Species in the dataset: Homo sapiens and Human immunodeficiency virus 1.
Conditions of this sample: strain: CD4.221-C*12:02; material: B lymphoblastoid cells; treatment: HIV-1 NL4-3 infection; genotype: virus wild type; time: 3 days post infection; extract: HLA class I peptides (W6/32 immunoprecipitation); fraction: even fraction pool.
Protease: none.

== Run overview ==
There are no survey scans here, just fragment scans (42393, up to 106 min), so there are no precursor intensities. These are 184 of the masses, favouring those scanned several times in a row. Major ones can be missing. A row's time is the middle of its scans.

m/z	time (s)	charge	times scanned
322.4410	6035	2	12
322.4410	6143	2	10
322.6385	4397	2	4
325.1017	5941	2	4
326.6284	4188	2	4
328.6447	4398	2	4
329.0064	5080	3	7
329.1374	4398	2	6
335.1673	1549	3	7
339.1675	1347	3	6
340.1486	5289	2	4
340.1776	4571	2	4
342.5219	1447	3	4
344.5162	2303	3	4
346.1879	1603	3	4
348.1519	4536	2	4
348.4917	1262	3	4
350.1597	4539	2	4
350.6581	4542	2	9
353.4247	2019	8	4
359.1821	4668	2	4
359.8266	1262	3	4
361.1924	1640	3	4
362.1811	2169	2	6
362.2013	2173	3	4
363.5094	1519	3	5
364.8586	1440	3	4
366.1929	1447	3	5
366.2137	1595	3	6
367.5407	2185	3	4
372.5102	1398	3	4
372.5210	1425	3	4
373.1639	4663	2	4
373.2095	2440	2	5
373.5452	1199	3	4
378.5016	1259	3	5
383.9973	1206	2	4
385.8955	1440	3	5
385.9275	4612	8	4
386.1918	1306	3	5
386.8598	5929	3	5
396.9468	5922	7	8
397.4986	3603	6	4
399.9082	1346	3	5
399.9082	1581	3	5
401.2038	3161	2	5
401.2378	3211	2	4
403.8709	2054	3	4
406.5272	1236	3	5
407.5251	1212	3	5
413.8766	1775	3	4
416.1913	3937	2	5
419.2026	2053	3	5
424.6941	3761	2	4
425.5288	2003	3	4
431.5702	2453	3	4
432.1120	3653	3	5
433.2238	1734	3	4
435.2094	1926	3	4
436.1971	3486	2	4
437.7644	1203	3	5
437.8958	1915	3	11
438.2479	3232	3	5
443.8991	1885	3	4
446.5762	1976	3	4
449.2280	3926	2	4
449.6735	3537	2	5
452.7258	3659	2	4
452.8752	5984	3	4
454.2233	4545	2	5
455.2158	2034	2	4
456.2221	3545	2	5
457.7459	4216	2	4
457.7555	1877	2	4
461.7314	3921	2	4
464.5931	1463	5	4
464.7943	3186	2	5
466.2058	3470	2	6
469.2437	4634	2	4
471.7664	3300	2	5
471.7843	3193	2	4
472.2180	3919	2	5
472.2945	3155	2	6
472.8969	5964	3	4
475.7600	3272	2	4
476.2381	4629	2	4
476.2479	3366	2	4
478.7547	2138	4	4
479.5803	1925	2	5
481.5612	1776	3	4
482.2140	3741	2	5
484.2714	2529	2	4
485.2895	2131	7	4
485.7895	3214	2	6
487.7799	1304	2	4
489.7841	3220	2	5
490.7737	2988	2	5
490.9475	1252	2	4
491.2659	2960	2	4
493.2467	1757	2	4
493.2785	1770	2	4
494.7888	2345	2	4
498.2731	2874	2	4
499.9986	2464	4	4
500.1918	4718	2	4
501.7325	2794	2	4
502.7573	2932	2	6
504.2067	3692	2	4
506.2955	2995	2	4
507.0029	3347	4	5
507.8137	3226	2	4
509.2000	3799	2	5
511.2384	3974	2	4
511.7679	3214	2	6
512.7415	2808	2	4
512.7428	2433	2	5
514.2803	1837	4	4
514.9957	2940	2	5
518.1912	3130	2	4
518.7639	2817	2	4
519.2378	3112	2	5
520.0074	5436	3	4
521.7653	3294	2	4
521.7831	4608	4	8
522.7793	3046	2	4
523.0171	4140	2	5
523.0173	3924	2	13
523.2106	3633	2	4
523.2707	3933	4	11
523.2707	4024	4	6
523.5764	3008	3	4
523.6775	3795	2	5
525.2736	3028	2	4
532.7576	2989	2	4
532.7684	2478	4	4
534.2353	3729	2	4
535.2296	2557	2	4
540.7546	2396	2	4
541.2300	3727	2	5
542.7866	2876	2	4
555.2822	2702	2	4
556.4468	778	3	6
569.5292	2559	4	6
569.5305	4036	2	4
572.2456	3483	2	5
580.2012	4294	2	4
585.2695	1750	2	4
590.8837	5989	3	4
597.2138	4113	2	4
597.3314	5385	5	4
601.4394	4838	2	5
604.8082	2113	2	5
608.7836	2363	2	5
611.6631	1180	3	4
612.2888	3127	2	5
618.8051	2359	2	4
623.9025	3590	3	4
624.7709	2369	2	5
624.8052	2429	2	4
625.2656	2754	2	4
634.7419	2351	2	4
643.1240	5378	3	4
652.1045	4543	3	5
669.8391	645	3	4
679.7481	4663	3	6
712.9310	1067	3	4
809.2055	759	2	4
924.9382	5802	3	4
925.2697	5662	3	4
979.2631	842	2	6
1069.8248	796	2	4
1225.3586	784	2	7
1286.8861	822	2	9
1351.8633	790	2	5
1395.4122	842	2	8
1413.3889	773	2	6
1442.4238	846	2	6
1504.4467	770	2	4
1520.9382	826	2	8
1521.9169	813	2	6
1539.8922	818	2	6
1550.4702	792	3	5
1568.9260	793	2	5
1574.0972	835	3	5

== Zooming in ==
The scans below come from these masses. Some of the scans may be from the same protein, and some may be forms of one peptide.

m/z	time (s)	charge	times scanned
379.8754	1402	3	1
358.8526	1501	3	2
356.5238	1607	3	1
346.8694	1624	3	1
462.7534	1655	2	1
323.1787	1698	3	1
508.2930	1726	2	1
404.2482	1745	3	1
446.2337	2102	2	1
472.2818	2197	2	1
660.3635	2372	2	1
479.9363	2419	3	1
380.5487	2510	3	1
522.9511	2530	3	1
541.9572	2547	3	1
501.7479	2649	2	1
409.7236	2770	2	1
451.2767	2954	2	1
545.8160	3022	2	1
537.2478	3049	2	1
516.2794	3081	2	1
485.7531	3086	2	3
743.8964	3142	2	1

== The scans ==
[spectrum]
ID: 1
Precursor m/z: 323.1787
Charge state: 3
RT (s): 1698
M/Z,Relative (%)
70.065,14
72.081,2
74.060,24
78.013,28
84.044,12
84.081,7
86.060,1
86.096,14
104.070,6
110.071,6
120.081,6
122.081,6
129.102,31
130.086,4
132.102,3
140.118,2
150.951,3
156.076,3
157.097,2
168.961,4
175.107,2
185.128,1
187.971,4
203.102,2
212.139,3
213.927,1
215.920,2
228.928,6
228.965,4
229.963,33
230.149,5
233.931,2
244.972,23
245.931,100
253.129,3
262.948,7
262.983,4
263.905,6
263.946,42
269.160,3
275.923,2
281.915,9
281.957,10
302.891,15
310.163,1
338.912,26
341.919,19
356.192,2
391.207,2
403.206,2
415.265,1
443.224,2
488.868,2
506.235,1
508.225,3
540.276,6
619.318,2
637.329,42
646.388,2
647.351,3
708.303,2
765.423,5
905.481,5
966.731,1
Likeliest peptide: TTKPPSSHL
Estimated probability: 0.99
What each peak is:
70.065: imm(P)
74.060: a1+
84.081: imm(K-NH3)
86.096: imm(L/I)
110.071: imm(H)
132.102: y1+
157.097: b3-H2O++
175.107: a2+
203.102: b2+
269.160: y2+
310.163: y6-H2O++
356.192: y3+
443.224: y4+
506.235: internal PPSSH
540.276: y5+
619.318: y6-H2O+
637.329: y6+
765.423: y7+

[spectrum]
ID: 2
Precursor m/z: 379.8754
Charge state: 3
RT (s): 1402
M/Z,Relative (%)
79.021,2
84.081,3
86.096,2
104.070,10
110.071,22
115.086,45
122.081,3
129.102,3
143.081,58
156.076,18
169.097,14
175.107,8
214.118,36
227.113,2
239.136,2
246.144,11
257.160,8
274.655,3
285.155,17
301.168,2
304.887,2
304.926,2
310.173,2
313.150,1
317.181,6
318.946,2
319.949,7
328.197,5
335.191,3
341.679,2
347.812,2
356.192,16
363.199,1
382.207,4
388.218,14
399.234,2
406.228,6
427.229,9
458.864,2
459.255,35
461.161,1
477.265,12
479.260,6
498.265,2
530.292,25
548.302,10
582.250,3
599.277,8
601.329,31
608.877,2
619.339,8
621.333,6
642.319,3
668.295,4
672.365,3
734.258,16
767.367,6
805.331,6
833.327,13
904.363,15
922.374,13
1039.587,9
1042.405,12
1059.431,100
Likeliest peptide: AAAAAAAQSRLH
Estimated probability: 0.98
What each peak is:
86.096: imm(L/I)
110.071: imm(H)
115.086: a2+
143.081: b2+
156.076: y1+
214.118: b3+
257.160: a4+
285.155: b4+
328.197: a5+
356.192: b5+
399.234: a6+
427.229: b6+
498.265: b7+

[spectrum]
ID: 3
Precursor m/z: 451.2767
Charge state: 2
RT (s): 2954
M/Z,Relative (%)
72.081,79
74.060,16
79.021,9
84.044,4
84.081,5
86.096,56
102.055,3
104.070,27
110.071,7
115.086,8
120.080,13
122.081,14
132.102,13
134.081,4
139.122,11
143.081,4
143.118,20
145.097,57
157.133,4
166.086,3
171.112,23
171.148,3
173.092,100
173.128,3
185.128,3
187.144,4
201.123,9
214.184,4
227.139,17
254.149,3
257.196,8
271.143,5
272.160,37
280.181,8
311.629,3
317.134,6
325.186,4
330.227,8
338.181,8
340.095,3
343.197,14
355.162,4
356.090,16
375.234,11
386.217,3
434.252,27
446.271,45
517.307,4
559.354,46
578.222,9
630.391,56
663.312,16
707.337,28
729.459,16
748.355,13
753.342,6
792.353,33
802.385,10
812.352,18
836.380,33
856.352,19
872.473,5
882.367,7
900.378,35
Likeliest peptide: TAVAIASRL
Estimated probability: 0.99
What each peak is:
72.081: imm(V)
74.060: a1+
86.096: imm(L/I)
132.102: y1+
143.118: internal AV-CO
145.097: a2+
157.133: internal AI-CO
171.112: internal AV
173.092: b2+
185.128: internal AI
254.149: b3-H2O+
272.160: b3+
280.181: y5++
325.186: b4-H2O+
343.197: b4+
375.234: y3+
446.271: y4+
559.354: y5+
630.391: y6+
729.459: y7+

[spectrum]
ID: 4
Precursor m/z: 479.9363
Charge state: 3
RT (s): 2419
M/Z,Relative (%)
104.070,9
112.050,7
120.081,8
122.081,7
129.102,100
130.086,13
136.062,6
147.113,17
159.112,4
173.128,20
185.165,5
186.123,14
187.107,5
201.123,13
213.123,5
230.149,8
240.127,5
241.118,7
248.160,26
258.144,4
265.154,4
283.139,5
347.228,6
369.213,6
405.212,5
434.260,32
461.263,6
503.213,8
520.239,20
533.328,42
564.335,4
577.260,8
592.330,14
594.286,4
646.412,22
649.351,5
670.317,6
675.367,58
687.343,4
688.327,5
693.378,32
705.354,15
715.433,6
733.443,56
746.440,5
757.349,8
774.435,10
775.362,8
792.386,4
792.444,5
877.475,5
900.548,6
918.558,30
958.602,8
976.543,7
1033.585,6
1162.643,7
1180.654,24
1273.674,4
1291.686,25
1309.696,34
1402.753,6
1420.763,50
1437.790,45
Likeliest peptide: KEFDGKSLVSVTK
Estimated probability: 0.99
What each peak is:
120.081: imm(F)
129.102: y1-H2O+
130.086: y1-NH3+
147.113: y1+
159.112: internal VS-CO
173.128: internal SL-CO
186.123: internal GK
187.107: internal VS
201.123: internal SL
230.149: a2+
241.118: b2-NH3+
248.160: y2+
258.144: b2+
347.228: y3+
405.212: b3+
434.260: y4+
503.213: b4-NH3+
520.239: b4+
533.328: y5+
577.260: b5+
646.412: y6+
687.343: b6-H2O+
688.327: b6-NH3+
705.354: b6+
715.433: y7-H2O+
733.443: y7+
775.362: b7-NH3+
792.386: b7+
900.548: y9-H2O+
918.558: y9+
1033.585: y10+
1162.643: y11-H2O+
1180.654: y11+
1273.674: b12-H2O+
1291.686: b12+
1309.696: y12+
1437.790: prec+

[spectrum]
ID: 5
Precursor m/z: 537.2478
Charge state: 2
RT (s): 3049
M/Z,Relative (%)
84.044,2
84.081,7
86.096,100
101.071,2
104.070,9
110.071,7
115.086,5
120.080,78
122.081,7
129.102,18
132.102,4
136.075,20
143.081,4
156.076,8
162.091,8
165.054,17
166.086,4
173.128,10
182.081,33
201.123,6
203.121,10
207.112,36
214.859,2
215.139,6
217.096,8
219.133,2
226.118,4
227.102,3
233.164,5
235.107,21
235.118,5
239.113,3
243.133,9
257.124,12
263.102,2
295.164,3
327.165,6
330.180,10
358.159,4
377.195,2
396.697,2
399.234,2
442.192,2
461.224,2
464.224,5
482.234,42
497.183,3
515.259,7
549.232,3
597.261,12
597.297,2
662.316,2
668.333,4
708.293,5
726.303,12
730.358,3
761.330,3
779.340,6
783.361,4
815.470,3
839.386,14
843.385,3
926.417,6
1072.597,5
Likeliest peptide: FSLEDPQTH
Estimated probability: 0.99
What each peak is:
84.044: imm(E-H2O)
86.096: imm(L/I)
101.071: imm(Q)
110.071: imm(H)
120.080: imm(F)
156.076: y1+
173.128: internal SL-CO
201.123: internal SL
207.112: a2+
215.139: internal LE-CO
217.096: b2-H2O+
226.118: internal PQ
235.107: b2+
239.113: y2-H2O+
243.133: internal LE
257.124: y2+
327.165: internal PQT
330.180: b3-H2O+
358.159: internal LED
442.192: internal DPQT
464.224: y4-H2O+
482.234: y4+
597.261: y5+
708.293: y6-H2O+
726.303: y6+
839.386: y7+
926.417: y8+

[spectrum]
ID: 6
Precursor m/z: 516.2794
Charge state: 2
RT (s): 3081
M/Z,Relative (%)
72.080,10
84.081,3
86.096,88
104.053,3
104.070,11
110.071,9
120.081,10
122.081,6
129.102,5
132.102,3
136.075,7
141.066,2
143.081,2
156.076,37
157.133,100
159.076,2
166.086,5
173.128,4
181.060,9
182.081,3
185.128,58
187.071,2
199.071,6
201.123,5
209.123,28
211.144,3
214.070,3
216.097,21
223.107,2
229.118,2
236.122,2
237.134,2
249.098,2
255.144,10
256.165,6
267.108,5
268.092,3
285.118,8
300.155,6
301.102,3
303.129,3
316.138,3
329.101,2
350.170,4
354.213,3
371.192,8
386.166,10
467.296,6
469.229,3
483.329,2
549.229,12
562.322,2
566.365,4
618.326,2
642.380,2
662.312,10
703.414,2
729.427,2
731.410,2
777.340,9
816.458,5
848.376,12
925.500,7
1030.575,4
Likeliest peptide: SQSYVLVVH
Estimated probability: 0.99
What each peak is:
72.080: imm(V)
86.096: imm(L/I)
110.071: imm(H)
136.075: imm(Y)
156.076: y1+
199.071: b2-NH3+
216.097: b2+
237.134: y2-H2O+
255.144: y2+
285.118: b3-H2O+
303.129: b3+
350.170: internal SYV
354.213: y3+
467.296: y4+
566.365: y5+
729.427: y6+
816.458: y7+

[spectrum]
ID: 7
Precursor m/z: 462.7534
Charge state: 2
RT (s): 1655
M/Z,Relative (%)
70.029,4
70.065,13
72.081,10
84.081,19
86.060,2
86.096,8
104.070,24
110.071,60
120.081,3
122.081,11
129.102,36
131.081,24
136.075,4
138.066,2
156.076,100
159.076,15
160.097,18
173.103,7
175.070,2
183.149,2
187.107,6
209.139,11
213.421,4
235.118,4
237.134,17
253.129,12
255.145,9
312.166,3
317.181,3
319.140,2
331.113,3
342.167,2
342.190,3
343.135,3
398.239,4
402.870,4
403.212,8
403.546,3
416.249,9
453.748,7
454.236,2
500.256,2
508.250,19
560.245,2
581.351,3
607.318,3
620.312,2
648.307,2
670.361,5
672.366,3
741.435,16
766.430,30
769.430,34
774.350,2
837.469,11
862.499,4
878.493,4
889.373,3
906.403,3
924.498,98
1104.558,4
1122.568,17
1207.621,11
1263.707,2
Likeliest peptide: SAGQRLGVH
Estimated probability: 0.99
What each peak is:
72.081: imm(V)
86.096: imm(L/I)
110.071: imm(H)
131.081: a2+
138.066: y1-H2O+
156.076: y1+
159.076: b2+
237.134: y2-H2O+
255.145: y2+
312.166: y3+
342.190: internal GQR
453.748: prec-H2O++
454.236: prec-NH3++
500.256: b5+
581.351: y5+
670.361: b7+
741.435: a8+
766.430: y7+
769.430: b8+
837.469: y8+
924.498: prec+

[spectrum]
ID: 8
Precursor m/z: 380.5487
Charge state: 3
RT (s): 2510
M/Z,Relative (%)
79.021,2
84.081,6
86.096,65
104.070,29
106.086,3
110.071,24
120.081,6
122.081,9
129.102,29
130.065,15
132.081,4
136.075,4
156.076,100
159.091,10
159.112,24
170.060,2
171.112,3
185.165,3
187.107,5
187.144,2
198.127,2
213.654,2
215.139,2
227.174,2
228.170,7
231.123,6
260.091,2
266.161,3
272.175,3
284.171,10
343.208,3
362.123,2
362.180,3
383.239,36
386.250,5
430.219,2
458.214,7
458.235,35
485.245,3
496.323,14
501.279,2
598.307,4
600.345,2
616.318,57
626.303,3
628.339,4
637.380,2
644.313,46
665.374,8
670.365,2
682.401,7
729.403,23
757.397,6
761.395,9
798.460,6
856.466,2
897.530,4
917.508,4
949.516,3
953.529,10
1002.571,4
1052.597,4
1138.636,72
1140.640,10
Likeliest peptide: SVRDWIVKH
Estimated probability: 0.99
What each peak is:
84.081: imm(K-NH3)
86.096: imm(L/I)
110.071: imm(H)
156.076: y1+
159.091: imm(W)
159.112: a2+
187.107: b2+
228.170: internal VK
266.161: y2-H2O+
284.171: y2+
343.208: b3+
383.239: y3+
458.214: internal RDW
458.235: b4+
496.323: y4+
616.318: a5+
626.303: b5-H2O+
644.313: b5+
665.374: y5-NH3+
682.401: y5+
729.403: a6+
757.397: b6+
856.466: b7+
953.529: y7+
1052.597: y8+

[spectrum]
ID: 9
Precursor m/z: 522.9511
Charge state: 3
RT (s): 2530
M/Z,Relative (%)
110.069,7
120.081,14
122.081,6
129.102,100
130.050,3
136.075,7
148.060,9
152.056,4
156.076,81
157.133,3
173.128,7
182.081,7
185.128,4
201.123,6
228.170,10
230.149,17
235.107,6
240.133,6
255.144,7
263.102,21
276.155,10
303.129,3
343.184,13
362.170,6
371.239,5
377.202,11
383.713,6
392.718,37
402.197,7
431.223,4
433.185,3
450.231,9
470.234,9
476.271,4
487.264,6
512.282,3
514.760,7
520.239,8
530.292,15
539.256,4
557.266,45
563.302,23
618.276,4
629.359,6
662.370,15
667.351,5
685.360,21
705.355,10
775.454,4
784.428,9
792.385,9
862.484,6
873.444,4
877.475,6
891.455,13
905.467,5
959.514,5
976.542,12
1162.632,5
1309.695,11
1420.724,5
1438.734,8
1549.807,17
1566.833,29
Against scan 4, this peptide measures about 129.04 Da heavier. Recurring here: that scan's b4+, b6+ and b7+. Shifted by that mass: scan 4's y1+ to 276.155 (y2+ here), y2+ to 377.202 (y3+ here), y3+ to 476.271 (y4+ here), y4+ to 563.302 (y5+ here), y5+ to 662.370 (y6+ here).
Likeliest peptide: KEFDGKSLVSVTKE
Estimated probability: 0.99
What each peak is:
120.081: imm(F)
130.050: y1-H2O+
148.060: y1+
230.149: a2+
240.133: b2-H2O+
276.155: y2+
377.202: y3+
476.271: y4+
520.239: b4+
563.302: y5+
662.370: y6+
705.355: b6+
775.454: y7+
792.385: b7+
862.484: y8+
877.475: a8+
905.467: b8+
1162.632: y11+
1309.695: y12+
1420.724: y13-H2O+
1438.734: y13+
1566.833: prec+

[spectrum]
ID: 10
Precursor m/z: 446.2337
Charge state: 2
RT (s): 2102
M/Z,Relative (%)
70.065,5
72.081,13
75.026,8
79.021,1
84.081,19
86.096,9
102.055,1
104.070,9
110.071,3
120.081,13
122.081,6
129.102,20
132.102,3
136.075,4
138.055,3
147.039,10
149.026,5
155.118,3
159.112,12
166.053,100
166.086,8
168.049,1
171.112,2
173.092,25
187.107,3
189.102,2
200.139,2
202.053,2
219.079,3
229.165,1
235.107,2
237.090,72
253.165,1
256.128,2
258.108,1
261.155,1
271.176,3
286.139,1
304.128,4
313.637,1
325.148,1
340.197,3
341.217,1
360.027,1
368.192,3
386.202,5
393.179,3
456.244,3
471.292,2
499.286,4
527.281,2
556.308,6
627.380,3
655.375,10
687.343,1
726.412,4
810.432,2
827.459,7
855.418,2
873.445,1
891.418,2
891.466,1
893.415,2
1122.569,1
Likeliest peptide: KAADIGVAM[Oxidation]
Estimated probability: 0.99
What each peak is:
72.081: imm(V)
84.081: imm(K-NH3)
86.096: imm(L/I)
102.055: y1-CH4SO+
166.053: y1+
171.112: internal IG
173.092: y2-CH4SO+
200.139: b2+
219.079: y2-H2O+
237.090: y2+
253.165: b3-H2O+
258.108: internal AAD
271.176: b3+
286.139: internal DIG
341.217: internal IGVA
368.192: b4-H2O+
386.202: b4+
393.179: y4+
471.292: a5+
499.286: b5+
556.308: b6+
627.380: a7+
655.375: b7+
726.412: b8+

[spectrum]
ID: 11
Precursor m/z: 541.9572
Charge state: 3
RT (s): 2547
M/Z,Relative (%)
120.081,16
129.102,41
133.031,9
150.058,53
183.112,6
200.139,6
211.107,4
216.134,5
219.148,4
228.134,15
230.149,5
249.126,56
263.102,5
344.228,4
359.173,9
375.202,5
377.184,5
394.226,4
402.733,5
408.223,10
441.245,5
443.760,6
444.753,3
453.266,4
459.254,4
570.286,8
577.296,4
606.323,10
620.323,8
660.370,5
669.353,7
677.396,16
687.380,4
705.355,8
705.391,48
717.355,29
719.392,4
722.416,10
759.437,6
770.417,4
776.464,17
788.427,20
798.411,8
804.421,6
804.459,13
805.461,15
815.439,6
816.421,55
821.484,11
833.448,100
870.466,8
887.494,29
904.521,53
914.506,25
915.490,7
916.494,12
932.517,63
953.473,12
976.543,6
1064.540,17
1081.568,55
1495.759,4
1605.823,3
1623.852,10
Compared with scan 9, this peptide measures about 57.02 Da heavier. Recurring here: scan 9's b6+. Moved by the same mass: that scan's y5+ to 620.323 (y6+ here), y6+ to 719.392 (y7+ here), y13+ to 1495.759 (y14+ here).
Likeliest peptide: KEFDGKSLVSVTKEG
Estimated probability: 0.90
What each peak is:
120.081: imm(F)
230.149: a2+
408.223: y8-NH3++
620.323: y6+
705.355: b6+
719.392: y7+
815.439: y8-NH3+
1495.759: y14+
1623.852: prec+

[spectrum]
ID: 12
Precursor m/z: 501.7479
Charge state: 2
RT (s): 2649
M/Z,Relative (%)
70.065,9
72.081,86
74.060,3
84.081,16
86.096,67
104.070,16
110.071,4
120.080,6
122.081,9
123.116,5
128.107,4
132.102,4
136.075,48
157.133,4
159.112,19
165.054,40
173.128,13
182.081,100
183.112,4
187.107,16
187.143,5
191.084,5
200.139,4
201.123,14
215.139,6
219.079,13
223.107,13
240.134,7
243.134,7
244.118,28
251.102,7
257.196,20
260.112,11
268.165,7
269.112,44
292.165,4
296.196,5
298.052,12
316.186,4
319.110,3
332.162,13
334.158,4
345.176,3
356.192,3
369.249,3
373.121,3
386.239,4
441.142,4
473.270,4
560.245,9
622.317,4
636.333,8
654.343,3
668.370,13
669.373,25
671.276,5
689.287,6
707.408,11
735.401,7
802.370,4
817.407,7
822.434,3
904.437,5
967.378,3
Likeliest peptide: VTIEGPSHY
Estimated probability: 0.95
What each peak is:
70.065: imm(P)
72.081: imm(V)
74.060: imm(T)
86.096: imm(L/I)
110.071: imm(H)
136.075: imm(Y)
173.128: a2+
182.081: y1+
183.112: b2-H2O+
187.143: internal TI-CO
201.123: b2+
215.139: internal TI
243.134: internal IE
296.196: b3-H2O+
560.245: y5+
671.276: y6-H2O+
689.287: y6+
802.370: y7+

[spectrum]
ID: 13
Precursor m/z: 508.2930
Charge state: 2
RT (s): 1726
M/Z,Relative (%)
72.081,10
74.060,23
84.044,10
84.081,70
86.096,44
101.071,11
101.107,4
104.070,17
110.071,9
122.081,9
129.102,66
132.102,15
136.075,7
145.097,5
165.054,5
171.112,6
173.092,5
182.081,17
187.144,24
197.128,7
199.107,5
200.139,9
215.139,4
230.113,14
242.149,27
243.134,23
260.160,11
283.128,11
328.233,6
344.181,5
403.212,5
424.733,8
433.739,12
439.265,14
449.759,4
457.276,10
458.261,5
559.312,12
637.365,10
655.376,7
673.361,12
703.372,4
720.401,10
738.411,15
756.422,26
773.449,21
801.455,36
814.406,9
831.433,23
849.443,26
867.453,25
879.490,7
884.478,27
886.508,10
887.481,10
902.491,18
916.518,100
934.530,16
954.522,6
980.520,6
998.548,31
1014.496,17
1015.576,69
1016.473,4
Likeliest peptide: KAKEPTTQI
Estimated probability: 0.99
What each peak is:
74.060: imm(T)
84.044: imm(E-H2O)
84.081: imm(K-NH3)
86.096: imm(L/I)
101.071: imm(Q)
101.107: a1+
132.102: y1+
200.139: b2+
242.149: y2-H2O+
243.134: y2-NH3+
260.160: y2+
328.233: b3+
344.181: y3-NH3+
433.739: b8-H2O++
439.265: b4-H2O+
457.276: b4+
559.312: y5+
637.365: b6-H2O+
655.376: b6+
738.411: b7-H2O+
756.422: b7+
867.453: b8-NH3+
884.478: b8+
887.481: y8+
1015.576: prec+

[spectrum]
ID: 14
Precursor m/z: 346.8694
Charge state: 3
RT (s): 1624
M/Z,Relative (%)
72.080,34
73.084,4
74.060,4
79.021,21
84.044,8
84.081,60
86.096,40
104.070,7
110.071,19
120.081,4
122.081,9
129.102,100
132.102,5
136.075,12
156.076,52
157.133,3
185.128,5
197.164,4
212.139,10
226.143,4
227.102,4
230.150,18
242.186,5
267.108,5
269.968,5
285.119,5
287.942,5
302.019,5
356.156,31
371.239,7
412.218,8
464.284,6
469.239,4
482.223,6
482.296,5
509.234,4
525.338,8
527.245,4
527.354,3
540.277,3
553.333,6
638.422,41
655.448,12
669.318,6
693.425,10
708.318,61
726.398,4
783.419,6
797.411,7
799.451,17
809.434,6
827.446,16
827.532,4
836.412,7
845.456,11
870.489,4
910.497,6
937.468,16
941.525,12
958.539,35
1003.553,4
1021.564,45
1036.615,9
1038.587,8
Likeliest peptide: KLKEAIAEH
Estimated probability: 0.99
What each peak is:
84.044: imm(E-H2O)
84.081: imm(K-NH3)
86.096: imm(L/I)
110.071: imm(H)
156.076: y1+
242.186: b2+
267.108: y2-H2O+
285.119: y2+
356.156: y3+
469.239: y4+
482.296: b4-NH3+
540.277: y5+
553.333: b5-NH3+
669.318: y6+
797.411: y7+
910.497: y8+
1038.587: prec+

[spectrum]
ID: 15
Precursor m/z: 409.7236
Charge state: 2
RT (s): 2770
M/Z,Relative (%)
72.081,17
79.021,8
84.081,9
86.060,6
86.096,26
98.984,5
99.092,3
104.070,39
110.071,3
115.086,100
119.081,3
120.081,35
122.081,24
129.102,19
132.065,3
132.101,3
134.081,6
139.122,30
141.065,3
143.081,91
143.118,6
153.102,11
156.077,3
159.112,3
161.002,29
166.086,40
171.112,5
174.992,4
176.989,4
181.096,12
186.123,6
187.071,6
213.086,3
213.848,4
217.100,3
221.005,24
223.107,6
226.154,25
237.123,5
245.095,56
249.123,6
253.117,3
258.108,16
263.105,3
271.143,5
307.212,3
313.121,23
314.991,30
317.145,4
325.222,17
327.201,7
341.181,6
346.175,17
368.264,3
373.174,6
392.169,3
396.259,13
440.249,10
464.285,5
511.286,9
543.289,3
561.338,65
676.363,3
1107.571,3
Likeliest peptide: AADPKVAF
Estimated probability: 0.98
What each peak is:
72.081: imm(V)
84.081: imm(K-NH3)
115.086: a2+
120.081: imm(F)
143.081: b2+
166.086: y1+
237.123: y2+
258.108: b3+
325.222: internal PKV
341.181: internal DPK
396.259: internal PKVA
440.249: internal DPKV
464.285: y4+
561.338: y5+
676.363: y6+

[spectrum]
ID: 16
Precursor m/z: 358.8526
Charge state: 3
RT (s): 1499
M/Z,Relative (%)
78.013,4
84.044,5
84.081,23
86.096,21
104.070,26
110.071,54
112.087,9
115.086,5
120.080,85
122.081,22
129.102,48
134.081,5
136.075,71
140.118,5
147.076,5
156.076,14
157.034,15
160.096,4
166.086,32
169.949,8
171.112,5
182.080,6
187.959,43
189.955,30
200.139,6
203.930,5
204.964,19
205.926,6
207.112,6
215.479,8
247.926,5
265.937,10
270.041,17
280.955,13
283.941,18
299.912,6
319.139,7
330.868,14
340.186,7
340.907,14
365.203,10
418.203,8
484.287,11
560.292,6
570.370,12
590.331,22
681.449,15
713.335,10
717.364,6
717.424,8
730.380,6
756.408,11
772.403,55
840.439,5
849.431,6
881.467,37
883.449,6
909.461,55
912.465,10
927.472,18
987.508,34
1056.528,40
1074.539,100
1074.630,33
Likeliest peptide: SSRSPTRHF
Estimated probability: 0.98
What each peak is:
110.071: imm(H)
112.087: imm(R-NH3)
120.080: imm(F)
147.076: a2+
166.086: y1+
418.203: b4+
560.292: y4+
772.403: b7+
881.467: a8+
883.449: y7-NH3+
909.461: b8+
987.508: y8+
1074.539: prec+

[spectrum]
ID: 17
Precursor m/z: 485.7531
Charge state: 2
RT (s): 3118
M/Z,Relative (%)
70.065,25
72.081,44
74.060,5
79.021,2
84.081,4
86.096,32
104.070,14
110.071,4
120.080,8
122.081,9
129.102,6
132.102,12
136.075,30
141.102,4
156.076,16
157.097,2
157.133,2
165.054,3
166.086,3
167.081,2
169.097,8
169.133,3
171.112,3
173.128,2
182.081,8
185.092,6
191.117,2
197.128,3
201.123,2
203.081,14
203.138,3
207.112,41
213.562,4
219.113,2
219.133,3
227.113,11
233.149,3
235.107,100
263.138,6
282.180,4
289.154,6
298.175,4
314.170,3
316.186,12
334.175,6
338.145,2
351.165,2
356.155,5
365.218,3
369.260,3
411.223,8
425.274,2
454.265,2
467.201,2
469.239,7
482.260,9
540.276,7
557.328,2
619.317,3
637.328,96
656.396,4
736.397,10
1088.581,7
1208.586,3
Likeliest peptide: YAVPALEAH
Estimated probability: 0.99
What each peak is:
70.065: imm(P)
72.081: imm(V)
86.096: imm(L/I)
110.071: imm(H)
136.075: imm(Y)
141.102: internal PA-CO
156.076: y1+
169.097: internal PA
169.133: internal VP-CO
171.112: internal AV
197.128: internal VP
207.112: a2+
227.113: y2+
235.107: b2+
282.180: internal PAL
314.170: internal ALE
334.175: b3+
338.145: y3-H2O+
356.155: y3+
411.223: internal PALE
469.239: y4+
482.260: internal PALEA
540.276: y5+
619.317: y6-H2O+
637.328: y6+
736.397: y7+

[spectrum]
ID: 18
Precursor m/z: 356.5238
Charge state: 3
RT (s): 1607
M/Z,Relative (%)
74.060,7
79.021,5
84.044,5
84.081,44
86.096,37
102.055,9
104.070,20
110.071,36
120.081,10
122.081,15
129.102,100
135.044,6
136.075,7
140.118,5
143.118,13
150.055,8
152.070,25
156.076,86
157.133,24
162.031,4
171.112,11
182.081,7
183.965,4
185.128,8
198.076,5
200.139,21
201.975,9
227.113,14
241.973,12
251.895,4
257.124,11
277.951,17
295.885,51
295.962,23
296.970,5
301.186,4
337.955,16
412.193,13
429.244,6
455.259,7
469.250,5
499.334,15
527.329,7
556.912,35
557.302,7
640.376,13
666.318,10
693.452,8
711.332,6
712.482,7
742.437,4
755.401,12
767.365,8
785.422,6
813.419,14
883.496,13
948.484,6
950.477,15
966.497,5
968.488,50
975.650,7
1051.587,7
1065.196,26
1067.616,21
Likeliest peptide: VSRIAEGGAAH
Estimated probability: 0.90
What each peak is:
84.044: imm(E-H2O)
86.096: imm(L/I)
102.055: imm(E)
110.071: imm(H)
156.076: y1+
227.113: y2+
257.124: internal GGAA
412.193: y5+
499.334: a5+
527.329: b5+
950.477: y10-H2O+
968.488: y10+

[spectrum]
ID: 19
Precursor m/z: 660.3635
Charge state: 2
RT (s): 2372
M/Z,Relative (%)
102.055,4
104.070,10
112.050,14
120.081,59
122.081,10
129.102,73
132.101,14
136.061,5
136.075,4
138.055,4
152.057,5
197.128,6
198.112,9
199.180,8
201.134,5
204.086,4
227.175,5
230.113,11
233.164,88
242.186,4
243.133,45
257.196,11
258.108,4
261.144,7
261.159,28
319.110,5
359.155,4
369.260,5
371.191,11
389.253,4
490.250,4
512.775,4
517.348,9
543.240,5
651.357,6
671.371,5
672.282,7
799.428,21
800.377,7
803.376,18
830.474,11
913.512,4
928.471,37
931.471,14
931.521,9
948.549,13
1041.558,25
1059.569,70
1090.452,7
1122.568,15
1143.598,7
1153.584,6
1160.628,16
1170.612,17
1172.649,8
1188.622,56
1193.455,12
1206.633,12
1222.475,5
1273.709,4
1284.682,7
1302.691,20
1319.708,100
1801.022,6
Likeliest peptide: FLKKPSETQEL
Estimated probability: 0.99
What each peak is:
102.055: imm(E)
120.081: imm(F)
132.101: y1+
230.113: internal TQ
233.164: a2+
242.186: internal LK
243.133: y2-H2O+
257.196: internal KK
258.108: internal QE
261.144: y2+
261.159: b2+
359.155: internal ETQ
371.191: y3-H2O+
389.253: b3+
490.250: y4+
517.348: b4+
543.240: internal PSETQ
651.357: prec-H2O++
672.282: internal PSETQE
803.376: y7+
830.474: b7+
913.512: b8-H2O+
931.471: y8+
931.521: b8+
1160.628: a10+
1170.612: b10-H2O+
1172.649: y10+
1188.622: b10+

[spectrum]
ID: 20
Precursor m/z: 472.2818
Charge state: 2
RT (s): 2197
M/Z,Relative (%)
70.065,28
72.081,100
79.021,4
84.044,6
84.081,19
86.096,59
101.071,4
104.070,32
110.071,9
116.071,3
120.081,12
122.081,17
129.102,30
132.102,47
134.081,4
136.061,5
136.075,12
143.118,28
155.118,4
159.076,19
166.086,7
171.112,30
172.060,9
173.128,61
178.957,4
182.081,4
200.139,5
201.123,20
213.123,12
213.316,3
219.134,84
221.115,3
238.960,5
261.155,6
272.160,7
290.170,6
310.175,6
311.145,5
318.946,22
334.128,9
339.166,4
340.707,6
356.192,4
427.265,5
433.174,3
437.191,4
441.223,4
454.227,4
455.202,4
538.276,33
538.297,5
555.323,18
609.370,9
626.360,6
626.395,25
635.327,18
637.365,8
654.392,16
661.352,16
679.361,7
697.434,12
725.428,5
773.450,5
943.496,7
Likeliest peptide: VAKQQVASL
Estimated probability: 0.98
What each peak is:
72.081: imm(V)
84.044: imm(Q-NH3)
84.081: imm(K-NH3)
86.096: imm(L/I)
101.071: imm(Q)
132.102: y1+
143.118: a2+
159.076: internal AS
171.112: b2+
200.139: internal AK
201.123: y2-H2O+
219.134: y2+
272.160: y3-H2O+
290.170: y3+
356.192: internal QQV
427.265: b4+
538.297: b5-NH3+
555.323: b5+
626.395: a6+
637.365: b6-NH3+
654.392: b6+
697.434: a7+
725.428: b7+
773.450: y7+

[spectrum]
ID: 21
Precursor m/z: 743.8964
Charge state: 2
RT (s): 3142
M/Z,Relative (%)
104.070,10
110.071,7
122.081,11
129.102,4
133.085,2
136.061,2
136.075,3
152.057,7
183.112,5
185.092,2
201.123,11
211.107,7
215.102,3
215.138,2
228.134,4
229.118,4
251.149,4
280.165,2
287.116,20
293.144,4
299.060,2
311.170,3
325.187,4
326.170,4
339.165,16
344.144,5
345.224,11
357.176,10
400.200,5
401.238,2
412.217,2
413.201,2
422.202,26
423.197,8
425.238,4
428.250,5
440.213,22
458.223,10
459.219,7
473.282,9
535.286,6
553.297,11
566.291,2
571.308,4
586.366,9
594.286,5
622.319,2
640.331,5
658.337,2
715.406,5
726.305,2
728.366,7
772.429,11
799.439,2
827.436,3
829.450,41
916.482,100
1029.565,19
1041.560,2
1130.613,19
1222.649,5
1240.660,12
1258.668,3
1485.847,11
Likeliest peptide: EVQTLSGGELQRVA
Estimated probability: 0.99
What each peak is:
201.123: a2+
211.107: b2-H2O+
215.138: internal TL
228.134: internal VQ
229.118: b2+
339.165: b3-H2O+
345.224: y3+
357.176: b3+
440.213: b4-H2O+
458.223: b4+
473.282: y4+
553.297: b5-H2O+
571.308: b5+
586.366: y5+
640.331: b6-H2O+
658.337: b6+
715.406: y6+
772.429: y7+
829.450: y8+
916.482: y9+
1029.565: y10+
1130.613: y11+
1240.660: y12-H2O+
1258.668: y12+

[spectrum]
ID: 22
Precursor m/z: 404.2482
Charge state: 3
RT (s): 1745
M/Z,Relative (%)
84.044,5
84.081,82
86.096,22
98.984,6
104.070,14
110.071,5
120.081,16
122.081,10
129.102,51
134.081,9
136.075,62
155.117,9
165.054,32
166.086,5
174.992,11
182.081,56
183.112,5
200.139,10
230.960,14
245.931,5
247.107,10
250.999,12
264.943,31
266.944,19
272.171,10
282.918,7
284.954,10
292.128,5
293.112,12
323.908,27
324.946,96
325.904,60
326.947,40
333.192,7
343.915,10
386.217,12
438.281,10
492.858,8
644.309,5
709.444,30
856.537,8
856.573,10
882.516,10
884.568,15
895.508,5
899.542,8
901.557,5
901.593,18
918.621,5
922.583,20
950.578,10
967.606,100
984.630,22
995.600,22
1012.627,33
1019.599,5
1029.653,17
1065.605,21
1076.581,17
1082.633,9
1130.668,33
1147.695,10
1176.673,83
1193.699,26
Likeliest peptide: KAKGKKFLQY
Estimated probability: 0.90
What each peak is:
84.044: imm(Q-NH3)
84.081: imm(K-NH3)
86.096: imm(L/I)
120.081: imm(F)
136.075: imm(Y)
182.081: y1+
183.112: b2-NH3+
200.139: b2+
292.128: y2-H2O+
293.112: y2-NH3+
884.568: b8-NH3+
901.593: b8+
1012.627: b9-NH3+
1029.653: b9+
1065.605: y9-NH3+
1082.633: y9+

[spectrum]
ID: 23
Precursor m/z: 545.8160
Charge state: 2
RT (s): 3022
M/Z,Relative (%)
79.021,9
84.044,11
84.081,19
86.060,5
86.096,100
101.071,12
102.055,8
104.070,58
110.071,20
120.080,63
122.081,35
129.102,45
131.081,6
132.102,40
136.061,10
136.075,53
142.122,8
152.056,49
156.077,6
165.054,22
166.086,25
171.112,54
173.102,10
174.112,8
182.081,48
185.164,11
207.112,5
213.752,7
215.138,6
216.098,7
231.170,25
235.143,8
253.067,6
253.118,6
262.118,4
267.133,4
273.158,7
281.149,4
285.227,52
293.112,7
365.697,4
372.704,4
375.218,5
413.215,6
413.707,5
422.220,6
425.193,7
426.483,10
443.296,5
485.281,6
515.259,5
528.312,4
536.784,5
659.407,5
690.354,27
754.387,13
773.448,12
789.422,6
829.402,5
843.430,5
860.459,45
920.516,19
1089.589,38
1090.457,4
Likeliest peptide: VAFNKTAQVL
Estimated probability: 0.90
What each peak is:
84.044: imm(Q-NH3)
84.081: imm(K-NH3)
86.096: imm(L/I)
101.071: imm(Q)
120.080: imm(F)
132.102: y1+
171.112: b2+
231.170: y2+
422.220: b8-NH3++
659.407: y6+
773.448: y7+
843.430: b8-NH3+
860.459: b8+
920.516: y8+

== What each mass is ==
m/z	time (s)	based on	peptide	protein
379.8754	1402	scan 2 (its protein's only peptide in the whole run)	AAAAAAAQSRLH	SOX1 (rests on one peptide)
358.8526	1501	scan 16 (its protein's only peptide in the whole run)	SSRSPTRHF	LENG8 (rests on one peptide)
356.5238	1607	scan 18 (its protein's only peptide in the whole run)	VSRIAEGGAAH	SCRIB (rests on one peptide)
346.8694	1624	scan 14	KLKEAIAEH	PREPL
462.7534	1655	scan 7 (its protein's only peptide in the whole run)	SAGQRLGVH	TNFSF9 (rests on one peptide)
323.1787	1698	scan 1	TTKPPSSHL	BLTP1
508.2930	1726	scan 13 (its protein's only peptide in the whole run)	KAKEPTTQI	ITPR1 (rests on one peptide)
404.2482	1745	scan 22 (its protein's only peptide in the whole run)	KAKGKKFLQY	PLCG1 (rests on one peptide)
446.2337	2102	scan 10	KAADIGVAM[Oxidation]	ATP2C1
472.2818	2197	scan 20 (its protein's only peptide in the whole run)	VAKQQVASL	NUDCD1 (rests on one peptide)
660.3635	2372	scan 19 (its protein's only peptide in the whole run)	FLKKPSETQEL	AP2B1 (rests on one peptide)
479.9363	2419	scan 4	KEFDGKSLVSVTK	HSP90AB1 (or a close relative)
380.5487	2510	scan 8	SVRDWIVKH	NUP50
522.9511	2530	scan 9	KEFDGKSLVSVTKE	HSP90AB1 (or a close relative)
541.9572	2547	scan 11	KEFDGKSLVSVTKEG	HSP90AB1 (or a close relative)
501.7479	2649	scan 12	VTIEGPSHY	BLTP1
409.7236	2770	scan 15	AADPKVAF	NUP50
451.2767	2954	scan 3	TAVAIASRL	ATP2C1
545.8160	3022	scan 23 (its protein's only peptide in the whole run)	VAFNKTAQVL	UTP14A (rests on one peptide)
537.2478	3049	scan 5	FSLEDPQTH	HSP90AB1 (or a close relative)
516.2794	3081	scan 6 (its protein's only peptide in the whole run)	SQSYVLVVH	ZNF180 (rests on one peptide)
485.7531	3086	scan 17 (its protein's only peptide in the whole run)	YAVPALEAH	BTBD1 (or a close relative) (rests on one peptide)
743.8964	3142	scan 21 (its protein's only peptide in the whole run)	EVQTLSGGELQRVA	ABCE1 (rests on one peptide)

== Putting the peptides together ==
- Scans 1 and 12: 2 peptides of Bridge-like lipid transfer protein family member 1 (BLTP1, Q2LD37). These scans cover residues 235-243 and 3677-3685 of its 5005 residues.
- Scans 3 and 10: 2 peptides of Calcium-transporting ATPase type 2C member 1 (ATP2C1, P98194). These scans cover residues 576-584 and 653-661 of its 919 residues.
- Scans 4, 5, 9 and 11: 4 peptides of Heat shock protein HSP 90-beta (HSP90AB1, P08238). These scans cover residues 526-540 and 668-676 of its 724 residues. Each could also come from a close relative.
- Scans 8 and 15: 2 peptides of Nuclear pore complex protein Nup50 (NUP50, Q9UKX7). These scans cover residues 106-113 and 166-174 of its 468 residues.